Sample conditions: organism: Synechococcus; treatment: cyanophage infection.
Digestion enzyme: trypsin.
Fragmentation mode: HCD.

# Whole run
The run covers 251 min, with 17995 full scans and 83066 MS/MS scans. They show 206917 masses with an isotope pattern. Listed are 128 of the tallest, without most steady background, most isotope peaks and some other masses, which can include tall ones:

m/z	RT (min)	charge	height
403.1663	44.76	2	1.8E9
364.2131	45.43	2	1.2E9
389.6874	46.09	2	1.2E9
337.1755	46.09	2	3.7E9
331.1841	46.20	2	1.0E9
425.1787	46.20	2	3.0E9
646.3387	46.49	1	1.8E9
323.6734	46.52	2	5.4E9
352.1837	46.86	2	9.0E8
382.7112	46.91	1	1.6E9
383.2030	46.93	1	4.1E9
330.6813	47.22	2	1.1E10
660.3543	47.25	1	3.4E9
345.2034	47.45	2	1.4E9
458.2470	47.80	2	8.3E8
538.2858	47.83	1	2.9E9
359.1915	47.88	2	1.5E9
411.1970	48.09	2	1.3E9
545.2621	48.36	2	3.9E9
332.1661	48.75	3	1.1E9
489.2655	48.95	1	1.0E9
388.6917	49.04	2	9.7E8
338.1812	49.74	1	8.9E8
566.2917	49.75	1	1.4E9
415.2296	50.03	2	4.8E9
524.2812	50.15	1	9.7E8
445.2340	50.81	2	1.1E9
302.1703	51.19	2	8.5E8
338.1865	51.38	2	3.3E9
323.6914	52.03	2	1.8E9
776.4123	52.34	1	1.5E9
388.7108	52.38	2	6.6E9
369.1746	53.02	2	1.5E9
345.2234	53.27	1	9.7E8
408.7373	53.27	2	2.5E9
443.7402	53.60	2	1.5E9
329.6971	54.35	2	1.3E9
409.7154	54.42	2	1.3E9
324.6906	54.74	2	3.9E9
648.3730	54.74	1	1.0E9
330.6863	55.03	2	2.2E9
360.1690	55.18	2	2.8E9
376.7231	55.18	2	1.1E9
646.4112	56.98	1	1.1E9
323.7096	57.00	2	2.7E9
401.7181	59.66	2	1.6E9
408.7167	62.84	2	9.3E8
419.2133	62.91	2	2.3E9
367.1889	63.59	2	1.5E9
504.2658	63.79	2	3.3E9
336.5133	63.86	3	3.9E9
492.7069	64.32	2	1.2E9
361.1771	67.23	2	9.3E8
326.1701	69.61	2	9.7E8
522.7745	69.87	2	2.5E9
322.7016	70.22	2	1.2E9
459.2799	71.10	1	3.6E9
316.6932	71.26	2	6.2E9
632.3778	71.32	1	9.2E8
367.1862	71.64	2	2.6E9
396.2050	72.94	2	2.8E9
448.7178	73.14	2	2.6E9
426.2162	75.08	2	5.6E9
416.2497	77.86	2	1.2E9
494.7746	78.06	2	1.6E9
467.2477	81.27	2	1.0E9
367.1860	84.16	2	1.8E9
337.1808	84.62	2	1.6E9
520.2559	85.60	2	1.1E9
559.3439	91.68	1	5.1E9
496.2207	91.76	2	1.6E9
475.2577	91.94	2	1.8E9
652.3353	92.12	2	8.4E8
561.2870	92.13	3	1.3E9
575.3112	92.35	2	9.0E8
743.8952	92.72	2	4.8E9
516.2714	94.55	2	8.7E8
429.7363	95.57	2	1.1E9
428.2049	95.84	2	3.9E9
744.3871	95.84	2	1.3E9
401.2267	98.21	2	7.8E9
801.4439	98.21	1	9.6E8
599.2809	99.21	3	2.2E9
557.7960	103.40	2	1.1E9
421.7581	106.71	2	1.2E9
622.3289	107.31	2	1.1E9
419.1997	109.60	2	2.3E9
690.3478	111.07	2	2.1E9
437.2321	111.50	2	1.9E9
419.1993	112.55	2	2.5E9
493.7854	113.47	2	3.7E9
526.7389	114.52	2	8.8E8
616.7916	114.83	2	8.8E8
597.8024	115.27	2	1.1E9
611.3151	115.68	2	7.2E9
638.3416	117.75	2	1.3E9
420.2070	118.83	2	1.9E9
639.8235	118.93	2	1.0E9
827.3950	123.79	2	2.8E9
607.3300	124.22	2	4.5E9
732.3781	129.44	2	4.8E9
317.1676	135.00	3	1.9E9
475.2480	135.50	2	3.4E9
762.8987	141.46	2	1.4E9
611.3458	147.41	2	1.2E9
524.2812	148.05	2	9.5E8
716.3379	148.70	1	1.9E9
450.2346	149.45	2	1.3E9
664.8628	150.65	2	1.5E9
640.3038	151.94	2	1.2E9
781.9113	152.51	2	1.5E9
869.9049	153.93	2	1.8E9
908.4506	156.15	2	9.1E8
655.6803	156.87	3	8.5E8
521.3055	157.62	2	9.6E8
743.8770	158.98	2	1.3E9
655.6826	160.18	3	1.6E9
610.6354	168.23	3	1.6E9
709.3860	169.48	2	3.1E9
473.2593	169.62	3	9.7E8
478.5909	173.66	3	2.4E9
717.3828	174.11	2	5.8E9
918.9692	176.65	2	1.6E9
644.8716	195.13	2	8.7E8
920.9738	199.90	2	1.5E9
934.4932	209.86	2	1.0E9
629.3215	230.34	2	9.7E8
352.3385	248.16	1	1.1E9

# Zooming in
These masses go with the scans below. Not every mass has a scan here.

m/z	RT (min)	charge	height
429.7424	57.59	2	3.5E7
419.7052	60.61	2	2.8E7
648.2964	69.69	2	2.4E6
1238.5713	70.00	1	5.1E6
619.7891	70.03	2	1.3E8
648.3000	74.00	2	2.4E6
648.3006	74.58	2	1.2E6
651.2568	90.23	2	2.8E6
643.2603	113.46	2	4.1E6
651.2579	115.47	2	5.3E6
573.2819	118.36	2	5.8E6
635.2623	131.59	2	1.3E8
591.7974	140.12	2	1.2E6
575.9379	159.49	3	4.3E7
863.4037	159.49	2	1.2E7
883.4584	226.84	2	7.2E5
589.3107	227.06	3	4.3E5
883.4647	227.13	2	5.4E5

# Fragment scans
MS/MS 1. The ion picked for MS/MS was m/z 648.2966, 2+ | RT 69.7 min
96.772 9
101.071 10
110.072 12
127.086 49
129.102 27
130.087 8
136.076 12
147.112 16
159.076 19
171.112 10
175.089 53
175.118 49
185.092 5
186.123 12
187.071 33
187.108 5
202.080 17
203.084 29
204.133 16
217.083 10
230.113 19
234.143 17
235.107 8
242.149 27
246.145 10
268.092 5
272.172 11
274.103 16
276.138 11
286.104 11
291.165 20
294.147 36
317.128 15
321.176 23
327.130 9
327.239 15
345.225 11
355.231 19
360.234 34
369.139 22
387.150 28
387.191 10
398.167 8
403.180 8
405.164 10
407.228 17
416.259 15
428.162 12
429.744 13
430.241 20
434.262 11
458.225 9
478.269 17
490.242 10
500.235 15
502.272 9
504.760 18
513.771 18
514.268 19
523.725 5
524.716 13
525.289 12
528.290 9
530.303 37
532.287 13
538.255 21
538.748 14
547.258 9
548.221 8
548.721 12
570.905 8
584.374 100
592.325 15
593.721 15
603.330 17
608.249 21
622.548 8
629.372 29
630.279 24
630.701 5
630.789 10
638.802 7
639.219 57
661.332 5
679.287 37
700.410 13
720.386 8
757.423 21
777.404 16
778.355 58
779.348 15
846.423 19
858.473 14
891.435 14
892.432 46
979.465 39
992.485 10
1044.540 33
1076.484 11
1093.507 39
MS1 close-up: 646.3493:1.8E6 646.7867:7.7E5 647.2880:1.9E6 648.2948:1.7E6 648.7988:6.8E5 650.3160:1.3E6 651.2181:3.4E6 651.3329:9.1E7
Interpreted peaks: y(7) = 778.355, y(6) = 679.287, b(4)-H2O = 387.150, y(5) = 608.249, y(2) = 291.165, y(1) = 204.133, b(5)-H2O = 500.235, y(8) = 891.435, y(1)-H2O = 186.123, b(3)-H2O = 286.104, y(9) = 992.485, b(4) = 405.164, y(1)-NH3 = 187.108
Peptide call: DSTTIVASDDSK[Carbamidomethyl] (very low, 15%) / DSTTIVASDD[Carbamidomethyl]SK (very low, 10%) / DSTTIVASD[Carbamidomethyl]DSK (very low, 10%)

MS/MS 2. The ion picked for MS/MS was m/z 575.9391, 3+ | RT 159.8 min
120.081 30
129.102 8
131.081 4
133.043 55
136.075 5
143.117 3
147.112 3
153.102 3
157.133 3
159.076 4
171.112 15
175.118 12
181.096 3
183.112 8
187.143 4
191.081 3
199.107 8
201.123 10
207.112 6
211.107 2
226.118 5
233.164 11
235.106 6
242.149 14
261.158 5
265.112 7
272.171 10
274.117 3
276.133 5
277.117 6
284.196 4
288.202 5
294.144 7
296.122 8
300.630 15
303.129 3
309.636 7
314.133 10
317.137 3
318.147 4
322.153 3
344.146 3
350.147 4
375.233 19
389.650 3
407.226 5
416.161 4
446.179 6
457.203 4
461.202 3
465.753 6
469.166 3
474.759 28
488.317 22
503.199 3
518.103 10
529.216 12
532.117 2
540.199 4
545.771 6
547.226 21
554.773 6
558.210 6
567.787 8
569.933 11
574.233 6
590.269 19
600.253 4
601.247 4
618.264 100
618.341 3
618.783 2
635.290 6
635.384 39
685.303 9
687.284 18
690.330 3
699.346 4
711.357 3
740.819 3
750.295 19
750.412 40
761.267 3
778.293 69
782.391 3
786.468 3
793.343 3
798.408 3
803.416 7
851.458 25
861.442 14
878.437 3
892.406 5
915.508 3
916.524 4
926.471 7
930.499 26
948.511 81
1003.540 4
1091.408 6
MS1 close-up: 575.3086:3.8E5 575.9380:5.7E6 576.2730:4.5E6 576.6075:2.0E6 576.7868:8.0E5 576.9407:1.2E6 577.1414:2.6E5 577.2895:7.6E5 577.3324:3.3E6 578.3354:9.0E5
Interpreted peaks: b(5) = 618.264, y(8) = 948.511, b(6) = 778.293, imm C(cam) = 133.043, y(6) = 750.412, y(5) = 635.384, imm F = 120.081, y(8)^2 = 474.759, y(8)-H2O = 930.499, y(7) = 851.458, y(4) = 488.317, b(4) = 547.226, y(3) = 375.233, a(5) = 590.269, a(6) = 750.295, b(5)-H2O^2 = 300.630, int(PT-CO) = 171.112, y(1) = 175.118, b(4)-H2O = 529.216, int(FL-CO) = 233.164, parent-H2O^3 = 569.933, int(PTD) = 314.133, int(LS) = 201.123, int(PT) = 199.107, int(PTD-H2O) = 296.122, int(LS-H2O) = 183.112, b(4)-H2O^2 = 265.112, b(5)^2 = 309.636, y(9)-H2O^2 = 545.771, y(8)-H2O^2 = 465.753, b(3) = 446.179, y(9)^2 = 554.773, int(FL) = 261.158, y(2) = 288.202, b(5)-H2O = 600.253, b(4)^2 = 274.117, int(PT-H2O) = 181.096, int(PTDF) = 461.202, b(6)^2 = 389.650, b(6)-NH3 = 761.267, b(2) = 317.137
Peptide call: RC[Carbamidomethyl]ETAC[Carbamidomethyl]PTDFLSIR (high, 99%)

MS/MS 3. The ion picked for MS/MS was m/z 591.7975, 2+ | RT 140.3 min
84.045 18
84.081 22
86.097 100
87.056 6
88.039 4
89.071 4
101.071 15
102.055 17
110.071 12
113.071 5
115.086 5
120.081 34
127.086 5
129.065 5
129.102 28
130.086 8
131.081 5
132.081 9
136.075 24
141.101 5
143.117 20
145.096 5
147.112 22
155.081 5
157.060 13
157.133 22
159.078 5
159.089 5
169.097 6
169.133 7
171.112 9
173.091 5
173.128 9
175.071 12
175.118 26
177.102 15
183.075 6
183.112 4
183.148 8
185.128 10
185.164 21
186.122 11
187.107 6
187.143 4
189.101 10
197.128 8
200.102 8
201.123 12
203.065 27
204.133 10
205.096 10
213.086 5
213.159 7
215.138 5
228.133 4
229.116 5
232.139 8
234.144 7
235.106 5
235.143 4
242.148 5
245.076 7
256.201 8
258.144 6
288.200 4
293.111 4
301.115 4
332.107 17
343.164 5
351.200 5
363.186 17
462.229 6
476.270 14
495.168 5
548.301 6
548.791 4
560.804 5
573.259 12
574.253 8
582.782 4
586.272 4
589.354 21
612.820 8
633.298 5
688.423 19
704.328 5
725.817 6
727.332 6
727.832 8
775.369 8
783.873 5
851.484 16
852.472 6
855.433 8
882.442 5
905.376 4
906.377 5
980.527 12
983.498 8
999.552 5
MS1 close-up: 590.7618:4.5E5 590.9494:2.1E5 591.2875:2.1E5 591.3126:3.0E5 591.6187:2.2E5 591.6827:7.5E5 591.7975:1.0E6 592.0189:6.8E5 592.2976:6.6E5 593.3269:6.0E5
Interpreted peaks: imm L/I = 86.097, y(1)-H2O = 129.102, b(2) = 203.065, imm Y = 136.075, imm K-NH3 = 84.081, y(1) = 147.112, y(5) = 589.354, y(6) = 688.423, imm E-H2O = 84.045, imm E = 102.055, y(3) = 363.186, b(3) = 332.107, y(7) = 851.484, y(4) = 476.270, a(2) = 175.071, y(8) = 980.527, y(1)-NH3 = 130.086, y(2)-H2O = 258.144, b(4) = 495.168, imm D = 88.039
Peptide call: SDEYVLLSEK (high, 99%)

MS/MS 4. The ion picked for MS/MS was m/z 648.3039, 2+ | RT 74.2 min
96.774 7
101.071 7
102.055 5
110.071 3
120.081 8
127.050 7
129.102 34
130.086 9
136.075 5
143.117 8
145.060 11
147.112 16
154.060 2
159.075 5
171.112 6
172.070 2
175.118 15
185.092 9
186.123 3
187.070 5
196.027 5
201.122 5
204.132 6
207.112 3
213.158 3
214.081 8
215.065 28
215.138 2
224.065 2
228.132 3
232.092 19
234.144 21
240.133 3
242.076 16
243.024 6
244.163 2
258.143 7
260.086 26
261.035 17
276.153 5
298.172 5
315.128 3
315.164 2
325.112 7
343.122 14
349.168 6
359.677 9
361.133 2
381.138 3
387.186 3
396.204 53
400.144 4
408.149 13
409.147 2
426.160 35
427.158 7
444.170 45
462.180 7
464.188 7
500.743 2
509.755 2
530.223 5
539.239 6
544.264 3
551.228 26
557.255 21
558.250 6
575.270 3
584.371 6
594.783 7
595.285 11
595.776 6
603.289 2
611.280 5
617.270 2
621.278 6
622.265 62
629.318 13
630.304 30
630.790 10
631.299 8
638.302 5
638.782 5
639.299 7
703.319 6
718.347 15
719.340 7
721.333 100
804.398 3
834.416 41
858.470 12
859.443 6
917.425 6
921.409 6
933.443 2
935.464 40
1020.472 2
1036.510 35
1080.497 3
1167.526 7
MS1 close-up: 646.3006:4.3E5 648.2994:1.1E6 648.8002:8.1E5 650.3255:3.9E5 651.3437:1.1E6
Interpreted peaks: y(7) = 721.333, y(6) = 622.265, b(4)-H2O = 444.170, y(8) = 834.416, y(9) = 935.464, y(10) = 1036.510, y(1)-H2O = 129.102, b(2) = 260.086, y(5) = 551.228, b(5)-H2O = 557.255, y(2) = 234.144, a(2) = 232.092, y(1) = 147.112, b(2)-H2O = 242.076, b(3)-H2O = 343.122, a(1) = 145.060, y(1)-NH3 = 130.086, int(VA-CO) = 143.117, parent-H2O^2 = 639.299, b(4) = 462.180, int(VAS) = 258.143, int(VA) = 171.112, y(7)-H2O = 703.319, y(3) = 349.168, int(AS) = 159.075, int(VAS-H2O) = 240.133, int(IV) = 213.158, b(3) = 361.133, y(10)-H2O^2 = 509.755, int(TI) = 215.138
Peptide call: [Carbamidomethyl]-DSTTIVASDDSK (low, 60%) / D[Carbamidomethyl]STTIVASDDSK (very low, 10%)

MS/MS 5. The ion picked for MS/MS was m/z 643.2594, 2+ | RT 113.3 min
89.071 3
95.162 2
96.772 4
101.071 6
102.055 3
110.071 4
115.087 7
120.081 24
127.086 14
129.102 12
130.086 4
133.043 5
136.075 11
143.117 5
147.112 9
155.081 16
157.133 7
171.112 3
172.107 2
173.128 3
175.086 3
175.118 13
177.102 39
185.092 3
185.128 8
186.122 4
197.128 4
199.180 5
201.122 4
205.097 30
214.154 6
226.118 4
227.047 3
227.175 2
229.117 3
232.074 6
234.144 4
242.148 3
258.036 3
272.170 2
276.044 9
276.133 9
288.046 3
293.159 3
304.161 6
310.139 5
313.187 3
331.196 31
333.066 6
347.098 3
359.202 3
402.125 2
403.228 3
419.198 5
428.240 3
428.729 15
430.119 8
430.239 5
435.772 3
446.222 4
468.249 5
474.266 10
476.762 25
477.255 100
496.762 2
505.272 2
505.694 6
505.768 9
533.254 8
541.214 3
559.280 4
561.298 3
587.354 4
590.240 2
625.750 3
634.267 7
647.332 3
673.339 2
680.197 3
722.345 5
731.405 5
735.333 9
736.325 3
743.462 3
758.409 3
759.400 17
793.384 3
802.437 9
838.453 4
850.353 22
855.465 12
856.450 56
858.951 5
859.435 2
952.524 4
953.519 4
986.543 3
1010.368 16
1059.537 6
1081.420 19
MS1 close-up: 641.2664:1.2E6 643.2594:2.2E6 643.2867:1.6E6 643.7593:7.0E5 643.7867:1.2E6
Interpreted peaks: a(2) = 177.102, y(3) = 331.196, b(2) = 205.097, imm F = 120.081, y(7) = 850.353, y(9) = 1081.420, y(1)-H2O = 129.102, y(6) = 735.333, y(1) = 147.112, b(3) = 276.133, y(5) = 533.254, y(8)^2 = 505.694, imm C(cam) = 133.043, y(2) = 234.144, y(4) = 446.222, y(1)-NH3 = 130.086, int(AC[Carbamidomethyl]D) = 347.098, y(3)-H2O = 313.187, y(9)^2 = 541.214
Peptide call: GFAC[Carbamidomethyl]DW[Oxidation]SDPSK (fairly high, 90%)

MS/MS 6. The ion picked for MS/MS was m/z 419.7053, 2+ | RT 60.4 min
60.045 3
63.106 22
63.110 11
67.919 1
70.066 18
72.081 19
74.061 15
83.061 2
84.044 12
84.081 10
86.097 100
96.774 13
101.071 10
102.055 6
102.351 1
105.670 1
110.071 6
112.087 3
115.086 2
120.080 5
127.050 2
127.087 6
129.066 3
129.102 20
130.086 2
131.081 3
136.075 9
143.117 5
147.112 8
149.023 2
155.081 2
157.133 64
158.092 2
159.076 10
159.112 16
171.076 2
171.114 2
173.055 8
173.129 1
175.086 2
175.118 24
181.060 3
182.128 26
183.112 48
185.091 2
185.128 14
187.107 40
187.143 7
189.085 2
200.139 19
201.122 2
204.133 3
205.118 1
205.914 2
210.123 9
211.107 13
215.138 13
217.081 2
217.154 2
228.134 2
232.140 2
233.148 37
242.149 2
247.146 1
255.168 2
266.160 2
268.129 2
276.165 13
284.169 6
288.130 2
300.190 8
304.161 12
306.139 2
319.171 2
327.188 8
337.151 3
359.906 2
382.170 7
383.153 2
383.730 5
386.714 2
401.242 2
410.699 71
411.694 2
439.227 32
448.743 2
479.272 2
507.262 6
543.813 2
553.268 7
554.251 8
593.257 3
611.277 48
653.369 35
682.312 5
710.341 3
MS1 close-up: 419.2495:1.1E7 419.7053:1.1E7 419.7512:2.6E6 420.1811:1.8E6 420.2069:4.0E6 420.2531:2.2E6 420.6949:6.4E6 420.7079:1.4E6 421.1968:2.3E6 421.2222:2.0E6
Interpreted peaks: parent-H2O^2 = 410.699, y(5) = 611.277, y(3) = 439.227, y(1) = 175.118, imm V = 72.081, a(2) = 200.139, imm T = 74.061, b(2)-NH3 = 211.107, y(2) = 276.165, imm Q-NH3 = 84.044, a(1) = 101.071, b(2)-H2O = 210.123, imm Y = 136.075, y(4) = 554.251, b(4)-H2O = 382.170, y(6) = 710.341, imm R-NH3 = 112.087, y(5)-H2O = 593.257, b(2) = 228.134, b(3)-NH3 = 268.129, b(4)-NH3 = 383.153, y(5)^2 = 306.139, y(1)-NH3 = 158.092
Peptide call: QVGDYTR (high, 99%)

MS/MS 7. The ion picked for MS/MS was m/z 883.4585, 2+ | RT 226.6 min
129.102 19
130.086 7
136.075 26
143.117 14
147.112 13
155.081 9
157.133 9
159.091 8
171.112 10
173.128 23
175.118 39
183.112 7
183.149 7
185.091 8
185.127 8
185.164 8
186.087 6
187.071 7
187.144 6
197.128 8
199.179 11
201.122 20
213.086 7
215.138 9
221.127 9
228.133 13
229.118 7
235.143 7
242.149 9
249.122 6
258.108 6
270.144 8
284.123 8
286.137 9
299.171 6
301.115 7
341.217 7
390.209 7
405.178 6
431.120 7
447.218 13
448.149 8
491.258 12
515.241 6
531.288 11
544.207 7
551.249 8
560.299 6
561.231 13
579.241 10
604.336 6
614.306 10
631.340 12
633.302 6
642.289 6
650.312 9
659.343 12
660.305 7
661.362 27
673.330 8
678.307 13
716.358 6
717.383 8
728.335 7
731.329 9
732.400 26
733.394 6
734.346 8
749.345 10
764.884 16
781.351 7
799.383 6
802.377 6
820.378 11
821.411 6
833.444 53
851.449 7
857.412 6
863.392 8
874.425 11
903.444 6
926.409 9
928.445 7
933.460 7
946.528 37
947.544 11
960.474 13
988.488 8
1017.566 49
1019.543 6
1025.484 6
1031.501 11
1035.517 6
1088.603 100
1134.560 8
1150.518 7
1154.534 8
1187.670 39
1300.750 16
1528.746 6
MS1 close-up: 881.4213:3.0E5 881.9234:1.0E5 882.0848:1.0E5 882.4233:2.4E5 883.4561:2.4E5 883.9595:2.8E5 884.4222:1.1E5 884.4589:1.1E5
Interpreted peaks: y(12) = 1088.603, y(9) = 833.444, y(11) = 1017.566, y(13) = 1187.670, y(1) = 175.118, y(10) = 946.528, y(7) = 661.362, y(8) = 732.400, y(14) = 1300.750, int(VA-CO) = 143.117, b(6)-H2O = 561.231, b(7) = 678.307, y(5) = 491.258, b(9) = 820.378, b(6) = 579.241, int(VA) = 171.112, b(8) = 749.345, int(AL-CO) = 157.133, a(7) = 650.312, int(VAA) = 242.149, b(8)-H2O = 731.329, int(LT) = 215.138, int(AL) = 185.127, int(LT-H2O) = 197.128, b(5)-H2O = 448.149, a(6) = 551.249, b(7)-H2O = 660.305, y(4) = 390.209, b(4)-H2O = 301.115, b(10) = 933.460, b(6)-CH4SO = 515.241, int(LT-CO) = 187.144, int(GSM[Oxidation]L) = 405.178, y(6) = 604.336, b(9)-H2O = 802.377
Peptide call: SSGSM[Oxidation]LVAALTAGLTASGR (high, 99%)

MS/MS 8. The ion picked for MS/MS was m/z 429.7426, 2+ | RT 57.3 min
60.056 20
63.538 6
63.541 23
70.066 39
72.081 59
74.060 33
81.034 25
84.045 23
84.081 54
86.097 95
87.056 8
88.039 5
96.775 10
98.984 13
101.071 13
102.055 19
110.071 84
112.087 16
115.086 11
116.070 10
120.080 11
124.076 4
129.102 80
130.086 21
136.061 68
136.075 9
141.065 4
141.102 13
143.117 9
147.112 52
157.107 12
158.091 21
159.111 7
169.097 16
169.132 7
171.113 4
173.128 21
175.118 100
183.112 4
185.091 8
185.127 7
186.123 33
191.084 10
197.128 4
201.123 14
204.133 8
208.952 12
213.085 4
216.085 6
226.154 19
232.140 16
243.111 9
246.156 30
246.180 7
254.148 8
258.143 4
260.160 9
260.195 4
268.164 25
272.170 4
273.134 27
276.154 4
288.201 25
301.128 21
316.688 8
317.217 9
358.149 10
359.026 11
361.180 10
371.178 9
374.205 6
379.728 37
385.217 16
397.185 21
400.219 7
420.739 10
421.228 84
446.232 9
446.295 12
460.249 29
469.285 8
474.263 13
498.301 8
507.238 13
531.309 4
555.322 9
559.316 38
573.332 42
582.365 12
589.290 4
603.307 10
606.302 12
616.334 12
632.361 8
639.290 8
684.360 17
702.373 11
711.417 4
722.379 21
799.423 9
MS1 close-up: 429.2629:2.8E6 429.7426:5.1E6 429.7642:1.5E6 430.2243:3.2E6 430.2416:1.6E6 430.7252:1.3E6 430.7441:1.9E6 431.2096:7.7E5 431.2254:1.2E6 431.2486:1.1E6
Interpreted peaks: y(1) = 175.118, imm L/I = 86.097, parent-NH3^2 = 421.228, imm V = 72.081, imm E-H2O = 84.045, y(1)-NH3 = 158.091, imm E = 102.055, b(6) = 684.360, b(3) = 385.217, imm R-NH3 = 112.087, y(4) = 474.263, y(1)-H2O = 157.107, y(6) = 702.373, parent-H2O^2 = 420.739, y(3) = 361.180, y(5) = 603.307, b(5) = 555.322, b(4) = 498.301
Peptide call: RVEIGER (high, 99%)

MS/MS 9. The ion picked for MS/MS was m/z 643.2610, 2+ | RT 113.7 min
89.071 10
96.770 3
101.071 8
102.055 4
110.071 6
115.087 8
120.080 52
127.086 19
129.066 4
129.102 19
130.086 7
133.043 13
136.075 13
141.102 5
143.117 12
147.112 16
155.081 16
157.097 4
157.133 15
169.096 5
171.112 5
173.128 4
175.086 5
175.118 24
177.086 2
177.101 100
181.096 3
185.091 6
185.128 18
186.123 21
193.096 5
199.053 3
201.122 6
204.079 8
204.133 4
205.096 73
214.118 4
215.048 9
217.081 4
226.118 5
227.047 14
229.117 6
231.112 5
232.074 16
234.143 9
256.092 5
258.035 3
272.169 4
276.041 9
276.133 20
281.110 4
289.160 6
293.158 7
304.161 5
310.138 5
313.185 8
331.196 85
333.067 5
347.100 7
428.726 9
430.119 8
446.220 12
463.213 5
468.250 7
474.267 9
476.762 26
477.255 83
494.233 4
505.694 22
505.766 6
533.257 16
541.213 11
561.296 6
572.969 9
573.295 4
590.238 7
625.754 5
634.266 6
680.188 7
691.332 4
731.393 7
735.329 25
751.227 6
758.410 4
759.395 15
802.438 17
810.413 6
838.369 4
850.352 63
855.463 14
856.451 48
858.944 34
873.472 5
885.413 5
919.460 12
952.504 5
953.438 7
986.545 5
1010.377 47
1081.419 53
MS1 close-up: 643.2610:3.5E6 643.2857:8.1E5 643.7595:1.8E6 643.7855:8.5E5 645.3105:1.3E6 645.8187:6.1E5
The same precursor as scan 5 and at about the same time. The peaks in common include that scan's y(3), y(4), y(5), y(6), y(7), y(8)^2, y(9) and y(9)^2.
Interpreted peaks: a(2) = 177.101, y(3) = 331.196, b(2) = 205.096, y(7) = 850.352, y(9) = 1081.419, imm F = 120.080, y(8) = 1010.377, y(6) = 735.329, y(8)^2 = 505.694, b(3) = 276.133, y(1)-H2O = 129.102, y(1) = 147.112, int(AC[Carbamidomethyl]) = 232.074, y(5) = 533.257, imm C(cam) = 133.043, y(4) = 446.220, y(9)^2 = 541.213, y(2) = 234.143, int(AC[Carbamidomethyl]-CO) = 204.079, y(3)-H2O = 313.185, int(AC[Carbamidomethyl]D) = 347.100, y(1)-NH3 = 130.086, int(PS) = 185.091, int(PS-CO) = 157.097
Peptide call: GFAC[Carbamidomethyl]DW[Oxidation]SDPSK (fairly high, 90%)

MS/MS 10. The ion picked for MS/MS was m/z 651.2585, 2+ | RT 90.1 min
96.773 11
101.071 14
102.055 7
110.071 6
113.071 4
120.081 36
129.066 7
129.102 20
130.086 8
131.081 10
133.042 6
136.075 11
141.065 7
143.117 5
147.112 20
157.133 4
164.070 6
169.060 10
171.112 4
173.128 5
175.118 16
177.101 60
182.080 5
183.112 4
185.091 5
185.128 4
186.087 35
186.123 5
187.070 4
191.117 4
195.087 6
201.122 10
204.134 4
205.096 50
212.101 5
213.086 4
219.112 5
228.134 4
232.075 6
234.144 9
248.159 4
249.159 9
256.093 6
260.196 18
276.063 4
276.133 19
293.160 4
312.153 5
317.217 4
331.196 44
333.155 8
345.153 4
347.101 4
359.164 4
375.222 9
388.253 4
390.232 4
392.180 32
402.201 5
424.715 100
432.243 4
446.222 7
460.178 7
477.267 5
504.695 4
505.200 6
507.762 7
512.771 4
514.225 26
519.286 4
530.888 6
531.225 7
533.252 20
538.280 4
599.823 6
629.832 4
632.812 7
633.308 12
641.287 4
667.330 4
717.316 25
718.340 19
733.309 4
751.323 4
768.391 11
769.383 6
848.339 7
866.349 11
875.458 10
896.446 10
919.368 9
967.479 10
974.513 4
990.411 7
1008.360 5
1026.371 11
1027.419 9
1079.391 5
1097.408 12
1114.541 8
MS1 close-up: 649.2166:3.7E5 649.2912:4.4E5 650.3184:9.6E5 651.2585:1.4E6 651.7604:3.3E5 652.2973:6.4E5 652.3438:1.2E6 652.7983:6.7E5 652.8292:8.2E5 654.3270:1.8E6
Relative to scan 9, the neutral mass is about 16.00 Da heavier. The peaks in common include that scan's b(2), b(3), y(1), y(2), y(3), y(4) and y(5). Moved by the same mass: scan 9's y(6) to 751.323, y(7) to 866.349, y(8) to 1026.371, y(9) to 1097.408.
Interpreted peaks: a(2) = 177.101, b(2) = 205.096, y(3) = 331.196, imm F = 120.081, y(5) = 533.252, y(1) = 147.112, y(1)-H2O = 129.102, b(3) = 276.133, y(9) = 1097.408, y(8) = 1026.371, y(7) = 866.349, y(2) = 234.144, y(1)-NH3 = 130.086, y(4) = 446.222, y(7)-H2O = 848.339, imm C(cam) = 133.042, y(8)-H2O = 1008.360, y(6) = 751.323, int(AC[Carbamidomethyl]D) = 347.101, y(6)-H2O = 733.309
Peptide call: GFAC[Carbamidomethyl]DW[Dioxidation]SDPSK (fairly high, 90%)

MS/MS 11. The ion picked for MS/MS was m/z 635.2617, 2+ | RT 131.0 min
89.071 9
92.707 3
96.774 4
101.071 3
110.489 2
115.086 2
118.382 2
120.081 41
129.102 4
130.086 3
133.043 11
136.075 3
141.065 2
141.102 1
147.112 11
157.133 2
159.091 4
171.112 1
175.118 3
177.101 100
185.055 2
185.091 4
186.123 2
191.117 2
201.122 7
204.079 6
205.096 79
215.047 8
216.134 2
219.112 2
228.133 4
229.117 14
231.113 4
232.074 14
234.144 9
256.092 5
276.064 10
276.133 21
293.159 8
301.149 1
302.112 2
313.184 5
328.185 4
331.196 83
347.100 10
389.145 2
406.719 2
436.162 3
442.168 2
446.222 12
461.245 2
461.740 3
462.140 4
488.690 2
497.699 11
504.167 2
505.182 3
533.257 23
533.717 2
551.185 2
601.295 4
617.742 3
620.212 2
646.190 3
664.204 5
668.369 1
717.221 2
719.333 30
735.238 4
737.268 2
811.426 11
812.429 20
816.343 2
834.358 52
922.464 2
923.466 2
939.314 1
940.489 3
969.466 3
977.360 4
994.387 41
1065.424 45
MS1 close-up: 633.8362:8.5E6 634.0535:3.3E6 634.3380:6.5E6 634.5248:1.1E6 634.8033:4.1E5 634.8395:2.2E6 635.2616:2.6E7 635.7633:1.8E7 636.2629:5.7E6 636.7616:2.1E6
Against scan 5, this peptide measures about 16.00 Da lighter. Shared peaks include that scan's b(2), b(3), y(1), y(2), y(3), y(4) and y(5). Moved by the same mass, divided by the ion's charge: that scan's y(6) to 719.333, y(7) to 834.358, y(8)^2 to 497.699, y(9) to 1065.424.
Interpreted peaks: a(2) = 177.101, y(3) = 331.196, b(2) = 205.096, y(7) = 834.358, y(9) = 1065.424, y(8) = 994.387, imm F = 120.081, y(6) = 719.333, y(5) = 533.257, b(3) = 276.133, int(AC[Carbamidomethyl]) = 232.074, y(4) = 446.222, imm C(cam) = 133.043, y(8)^2 = 497.699, y(1) = 147.112, int(AC[Carbamidomethyl]D) = 347.100, int(C[Carbamidomethyl]D) = 276.064, y(2) = 234.144, int(AC[Carbamidomethyl]-CO) = 204.079, y(3)-H2O = 313.184, int(PS) = 185.091, y(1)-H2O = 129.102, int(C[Carbamidomethyl]DW) = 462.140, imm W = 159.091, y(8)-NH3 = 977.360, y(1)-NH3 = 130.086, b(4) = 436.162, int(FA-CO) = 191.117, int(DWS) = 389.145, y(8)-H2O^2 = 488.690, int(FA) = 219.112, b(5) = 551.185, y(7)-H2O = 816.343, int(DWSD) = 504.167, int(DW) = 302.112, y(2)-H2O = 216.134, b(6) = 737.268
Peptide call: GFAC[Carbamidomethyl]DWSDPSK (high, 99%)

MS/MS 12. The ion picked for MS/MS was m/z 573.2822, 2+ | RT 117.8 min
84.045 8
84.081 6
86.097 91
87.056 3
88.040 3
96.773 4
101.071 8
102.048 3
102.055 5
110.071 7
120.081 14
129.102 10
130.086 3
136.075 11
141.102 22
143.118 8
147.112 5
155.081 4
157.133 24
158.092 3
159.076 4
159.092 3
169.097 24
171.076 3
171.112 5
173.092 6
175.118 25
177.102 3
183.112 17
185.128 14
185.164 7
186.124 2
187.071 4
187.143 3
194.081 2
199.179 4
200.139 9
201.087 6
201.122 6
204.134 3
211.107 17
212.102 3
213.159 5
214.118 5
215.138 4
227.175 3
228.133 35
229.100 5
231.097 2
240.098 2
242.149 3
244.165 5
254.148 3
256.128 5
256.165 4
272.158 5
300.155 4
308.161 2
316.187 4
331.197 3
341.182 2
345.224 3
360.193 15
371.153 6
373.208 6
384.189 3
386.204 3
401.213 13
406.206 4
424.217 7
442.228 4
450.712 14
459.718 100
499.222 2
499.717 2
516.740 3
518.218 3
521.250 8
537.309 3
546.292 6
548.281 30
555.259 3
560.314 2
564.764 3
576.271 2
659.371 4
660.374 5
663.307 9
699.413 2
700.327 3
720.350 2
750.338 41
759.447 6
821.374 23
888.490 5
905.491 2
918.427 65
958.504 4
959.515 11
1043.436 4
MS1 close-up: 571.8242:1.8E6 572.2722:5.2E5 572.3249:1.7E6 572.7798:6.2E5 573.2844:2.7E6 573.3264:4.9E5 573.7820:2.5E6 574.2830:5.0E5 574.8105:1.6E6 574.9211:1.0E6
Interpreted peaks: y(8)^2 = 459.718, imm L/I = 86.097, y(8) = 918.427, y(6) = 750.338, b(2) = 228.133, y(4) = 548.281, y(1) = 175.118, int(PA) = 169.097, y(7) = 821.374, int(PA-CO) = 141.102, b(2)-NH3 = 211.107, y(8)-H2O^2 = 450.712, imm F = 120.081, y(3) = 401.213, a(2) = 200.139, y(5) = 663.307, imm E-H2O = 84.045, int(PASD) = 371.153, imm E = 102.055, int(PAS) = 256.128, int(AS) = 159.076, int(NP) = 212.102, imm N = 87.056, y(9)^2 = 516.740, imm D = 88.040, y(1)-NH3 = 158.092, parent-NH3^2 = 564.764, y(3)-NH3 = 384.189, b(3)-NH3 = 308.161
Peptide call: LNPASDFPER (high, 99%)

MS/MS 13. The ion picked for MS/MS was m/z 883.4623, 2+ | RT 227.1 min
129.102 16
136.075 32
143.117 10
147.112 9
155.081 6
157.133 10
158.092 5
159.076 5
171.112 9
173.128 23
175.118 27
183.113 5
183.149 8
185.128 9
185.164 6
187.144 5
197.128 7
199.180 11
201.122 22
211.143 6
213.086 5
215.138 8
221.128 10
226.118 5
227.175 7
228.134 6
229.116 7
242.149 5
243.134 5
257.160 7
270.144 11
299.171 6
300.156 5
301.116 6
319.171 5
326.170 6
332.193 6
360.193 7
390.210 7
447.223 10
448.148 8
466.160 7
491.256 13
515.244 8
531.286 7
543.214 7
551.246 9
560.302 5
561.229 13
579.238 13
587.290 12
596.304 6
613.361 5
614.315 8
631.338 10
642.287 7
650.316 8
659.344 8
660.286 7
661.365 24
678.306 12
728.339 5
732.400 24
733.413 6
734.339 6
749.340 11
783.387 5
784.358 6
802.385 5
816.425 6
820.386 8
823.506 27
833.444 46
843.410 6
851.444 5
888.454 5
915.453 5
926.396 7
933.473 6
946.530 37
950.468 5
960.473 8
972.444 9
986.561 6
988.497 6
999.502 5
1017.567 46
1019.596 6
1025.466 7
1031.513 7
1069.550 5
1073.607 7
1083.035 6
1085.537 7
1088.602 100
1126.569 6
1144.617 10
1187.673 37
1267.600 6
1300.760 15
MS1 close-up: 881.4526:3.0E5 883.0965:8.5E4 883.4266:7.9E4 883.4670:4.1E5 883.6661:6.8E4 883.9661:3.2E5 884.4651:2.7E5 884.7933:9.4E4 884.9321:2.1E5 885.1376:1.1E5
Same precursor as scan 7 and at about the same time. Recurring here: scan 7's y(7), y(8), y(9), y(10), y(11), y(12), y(13) and y(14).
Interpreted peaks: y(12) = 1088.602, y(9) = 833.444, y(11) = 1017.567, y(10) = 946.530, y(13) = 1187.673, y(1) = 175.118, y(7) = 661.365, y(8) = 732.400, y(14) = 1300.760, y(5) = 491.256, b(6)-H2O = 561.229, b(6) = 579.238, b(7) = 678.306, b(8) = 749.340, int(AL-CO) = 157.133, int(VA-CO) = 143.117, int(VA) = 171.112, int(AL) = 185.128, a(6) = 551.246, b(5)-H2O = 448.148, b(7)-CH4SO = 614.315, b(6)-CH4SO = 515.244, int(LT) = 215.138, a(7) = 650.316, b(9) = 820.386, b(5) = 466.160, int(M[Oxidation]LV) = 360.193, y(4) = 390.210, int(LT-H2O) = 197.128, b(10) = 933.473, y(9)-NH3 = 816.425, b(4)-H2O = 301.116, int(AS) = 159.076, b(9)-H2O = 802.385, y(1)-NH3 = 158.092, int(LT-CO) = 187.144, y(3) = 319.171, b(10)-H2O = 915.453, int(VAA) = 242.149
Peptide call: SSGSM[Oxidation]LVAALTAGLTASGR (high, 99%)

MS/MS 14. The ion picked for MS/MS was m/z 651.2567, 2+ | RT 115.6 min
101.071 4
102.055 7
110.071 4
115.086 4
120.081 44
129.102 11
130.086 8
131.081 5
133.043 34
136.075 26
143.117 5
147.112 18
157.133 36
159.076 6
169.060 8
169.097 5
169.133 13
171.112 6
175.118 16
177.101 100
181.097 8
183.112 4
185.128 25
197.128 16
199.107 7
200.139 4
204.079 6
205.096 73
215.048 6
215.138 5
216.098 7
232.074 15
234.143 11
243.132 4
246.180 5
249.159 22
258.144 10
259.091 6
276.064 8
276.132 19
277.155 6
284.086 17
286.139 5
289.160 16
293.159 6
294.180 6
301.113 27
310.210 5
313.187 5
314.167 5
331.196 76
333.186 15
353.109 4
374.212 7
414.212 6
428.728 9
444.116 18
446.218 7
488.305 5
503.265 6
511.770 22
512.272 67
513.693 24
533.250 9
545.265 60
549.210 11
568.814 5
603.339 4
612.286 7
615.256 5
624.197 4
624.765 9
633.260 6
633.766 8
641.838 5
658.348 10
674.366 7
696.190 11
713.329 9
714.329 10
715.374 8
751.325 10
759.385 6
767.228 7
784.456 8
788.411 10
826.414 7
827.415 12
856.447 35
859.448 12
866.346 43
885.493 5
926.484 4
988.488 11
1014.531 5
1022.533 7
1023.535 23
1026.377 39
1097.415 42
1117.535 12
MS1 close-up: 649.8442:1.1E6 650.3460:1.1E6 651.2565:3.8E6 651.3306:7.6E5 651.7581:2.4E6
Same precursor as scan 10, but 25 min later. Shared peaks include that scan's y(2), y(3), y(4), y(5), y(6), y(7), y(8) and y(9).
Interpreted peaks: a(2) = 177.101, y(3) = 331.196, b(2) = 205.096, imm F = 120.081, y(7) = 866.346, y(9) = 1097.415, y(8) = 1026.377, imm C(cam) = 133.043, y(8)^2 = 513.693, b(3) = 276.132, y(1) = 147.112, y(1)-H2O = 129.102, y(2) = 234.143, y(9)^2 = 549.210, y(6) = 751.325, y(5) = 533.250, y(1)-NH3 = 130.086, y(4) = 446.218, y(3)-H2O = 313.187, y(3)-NH3 = 314.167
Peptide call: GFAC[Carbamidomethyl]DW[Dioxidation]SDPSK (fairly high, 90%)

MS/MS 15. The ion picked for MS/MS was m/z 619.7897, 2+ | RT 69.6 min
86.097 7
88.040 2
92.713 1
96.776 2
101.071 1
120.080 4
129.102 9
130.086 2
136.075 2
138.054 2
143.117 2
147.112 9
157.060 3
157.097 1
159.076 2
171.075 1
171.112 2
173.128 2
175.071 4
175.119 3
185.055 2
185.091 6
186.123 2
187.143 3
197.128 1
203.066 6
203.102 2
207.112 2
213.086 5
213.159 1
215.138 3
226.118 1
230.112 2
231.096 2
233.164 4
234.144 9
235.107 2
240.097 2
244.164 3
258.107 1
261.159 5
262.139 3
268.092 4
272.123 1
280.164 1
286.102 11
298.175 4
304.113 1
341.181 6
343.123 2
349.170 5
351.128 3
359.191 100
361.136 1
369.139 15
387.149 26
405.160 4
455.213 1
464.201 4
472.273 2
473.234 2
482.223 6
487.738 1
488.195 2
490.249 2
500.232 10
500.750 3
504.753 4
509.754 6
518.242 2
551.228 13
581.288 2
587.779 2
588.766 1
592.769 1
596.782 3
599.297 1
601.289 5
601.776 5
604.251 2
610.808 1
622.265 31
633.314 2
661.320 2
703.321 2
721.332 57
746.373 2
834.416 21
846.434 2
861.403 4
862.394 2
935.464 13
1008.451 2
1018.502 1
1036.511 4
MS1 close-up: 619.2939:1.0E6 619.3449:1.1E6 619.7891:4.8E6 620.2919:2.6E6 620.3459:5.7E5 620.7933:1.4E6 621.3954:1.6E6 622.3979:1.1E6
Interpreted peaks: y(7) = 721.332, y(6) = 622.265, b(4)-H2O = 387.149, y(8) = 834.416, y(5) = 551.228, y(9) = 935.464, b(3)-H2O = 286.102, b(5)-H2O = 500.232, y(2) = 234.144, y(1)-H2O = 129.102, y(1) = 147.112, imm L/I = 86.097, y(10)-H2O^2 = 509.754, b(2) = 203.066, int(TT-H2O) = 185.091, y(3) = 349.170, a(2) = 175.071, b(4) = 405.160, y(4) = 464.201, y(10) = 1036.511, int(TI) = 215.138, int(TI-CO) = 187.143, b(5) = 518.242, int(TT) = 203.102, y(1)-NH3 = 130.086, int(VA-CO) = 143.117, int(VA) = 171.112, y(7)-H2O = 703.321, a(1) = 88.040, b(2)-H2O = 185.055, int(AS) = 159.076, y(6)-H2O = 604.251, a(5) = 490.249, b(3) = 304.113, b(6)-H2O = 599.297, int(IV) = 213.159, y(10)-H2O = 1018.502, int(TI-H2O) = 197.128
Peptide call: DSTTIVASDDSK (high, 99%)

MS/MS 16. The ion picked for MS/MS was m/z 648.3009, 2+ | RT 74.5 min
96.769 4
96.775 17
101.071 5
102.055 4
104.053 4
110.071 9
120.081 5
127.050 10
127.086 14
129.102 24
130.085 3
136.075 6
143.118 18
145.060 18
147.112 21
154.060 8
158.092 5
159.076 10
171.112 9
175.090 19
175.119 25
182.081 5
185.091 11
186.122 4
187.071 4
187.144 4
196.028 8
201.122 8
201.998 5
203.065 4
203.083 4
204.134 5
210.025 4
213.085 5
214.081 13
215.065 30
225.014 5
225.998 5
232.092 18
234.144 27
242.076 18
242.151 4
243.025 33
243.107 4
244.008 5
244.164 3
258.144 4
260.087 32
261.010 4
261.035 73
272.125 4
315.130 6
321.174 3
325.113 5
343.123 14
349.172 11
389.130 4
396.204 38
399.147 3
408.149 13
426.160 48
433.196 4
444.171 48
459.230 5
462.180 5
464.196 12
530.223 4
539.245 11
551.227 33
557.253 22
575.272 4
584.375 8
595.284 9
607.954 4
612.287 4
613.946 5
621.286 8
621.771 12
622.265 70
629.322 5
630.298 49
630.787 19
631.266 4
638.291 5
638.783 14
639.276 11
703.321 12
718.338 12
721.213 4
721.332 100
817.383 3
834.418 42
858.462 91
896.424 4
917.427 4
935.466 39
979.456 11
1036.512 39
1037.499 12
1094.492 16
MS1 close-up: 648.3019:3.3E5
Relative to scan 15, the neutral mass is about 57.02 Da heavier. Recurring here: that scan's y(3), y(4), y(5), y(6), y(7), y(8), y(9) and y(10). Moved by the same mass: scan 15's b(2) to 260.087, b(4) to 462.180.
Interpreted peaks: y(7) = 721.332, y(6) = 622.265, b(4)-H2O = 444.171, y(8) = 834.418, y(9) = 935.466, y(10) = 1036.512, y(5) = 551.227, b(2) = 260.087, y(2) = 234.144, y(1)-H2O = 129.102, b(5)-H2O = 557.253, y(1) = 147.112, a(1) = 145.060, a(2) = 232.092, b(2)-H2O = 242.076, b(3)-H2O = 343.123, y(7)-H2O = 703.321, y(4) = 464.196, y(3) = 349.172, y(9)-H2O^2 = 459.230, b(4) = 462.180, int(VAS) = 258.144, int(ASDD) = 389.130, y(1)-NH3 = 130.085, y(8)-NH3 = 817.383
Peptide call: [Carbamidomethyl]-DSTTIVASDDSK (low, 55%) / D[Carbamidomethyl]STTIVASDDSK (very low, 15%)

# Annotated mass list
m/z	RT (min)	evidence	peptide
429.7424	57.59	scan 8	RVEIGER
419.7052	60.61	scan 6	QVGDYTR
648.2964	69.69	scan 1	DSTTIVASDDSK[Carbamidomethyl] (only a guess)
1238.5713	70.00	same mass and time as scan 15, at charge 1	DSTTIVASDDSK
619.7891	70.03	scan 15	DSTTIVASDDSK
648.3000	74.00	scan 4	[Carbamidomethyl]-DSTTIVASDDSK (uncertain)
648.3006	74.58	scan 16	[Carbamidomethyl]-DSTTIVASDDSK (uncertain)
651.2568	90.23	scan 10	GFAC[Carbamidomethyl]DW[Dioxidation]SDPSK
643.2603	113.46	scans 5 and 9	GFAC[Carbamidomethyl]DW[Oxidation]SDPSK
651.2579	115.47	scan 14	GFAC[Carbamidomethyl]DW[Dioxidation]SDPSK
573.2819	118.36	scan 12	LNPASDFPER
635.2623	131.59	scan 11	GFAC[Carbamidomethyl]DWSDPSK
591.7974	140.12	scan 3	SDEYVLLSEK
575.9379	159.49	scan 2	RC[Carbamidomethyl]ETAC[Carbamidomethyl]PTDFLSIR
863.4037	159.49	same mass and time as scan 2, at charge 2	RC[Carbamidomethyl]ETAC[Carbamidomethyl]PTDFLSIR
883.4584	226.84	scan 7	SSGSM[Oxidation]LVAALTAGLTASGR
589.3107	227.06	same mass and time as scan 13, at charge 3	SSGSM[Oxidation]LVAALTAGLTASGR
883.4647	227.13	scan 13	SSGSM[Oxidation]LVAALTAGLTASGR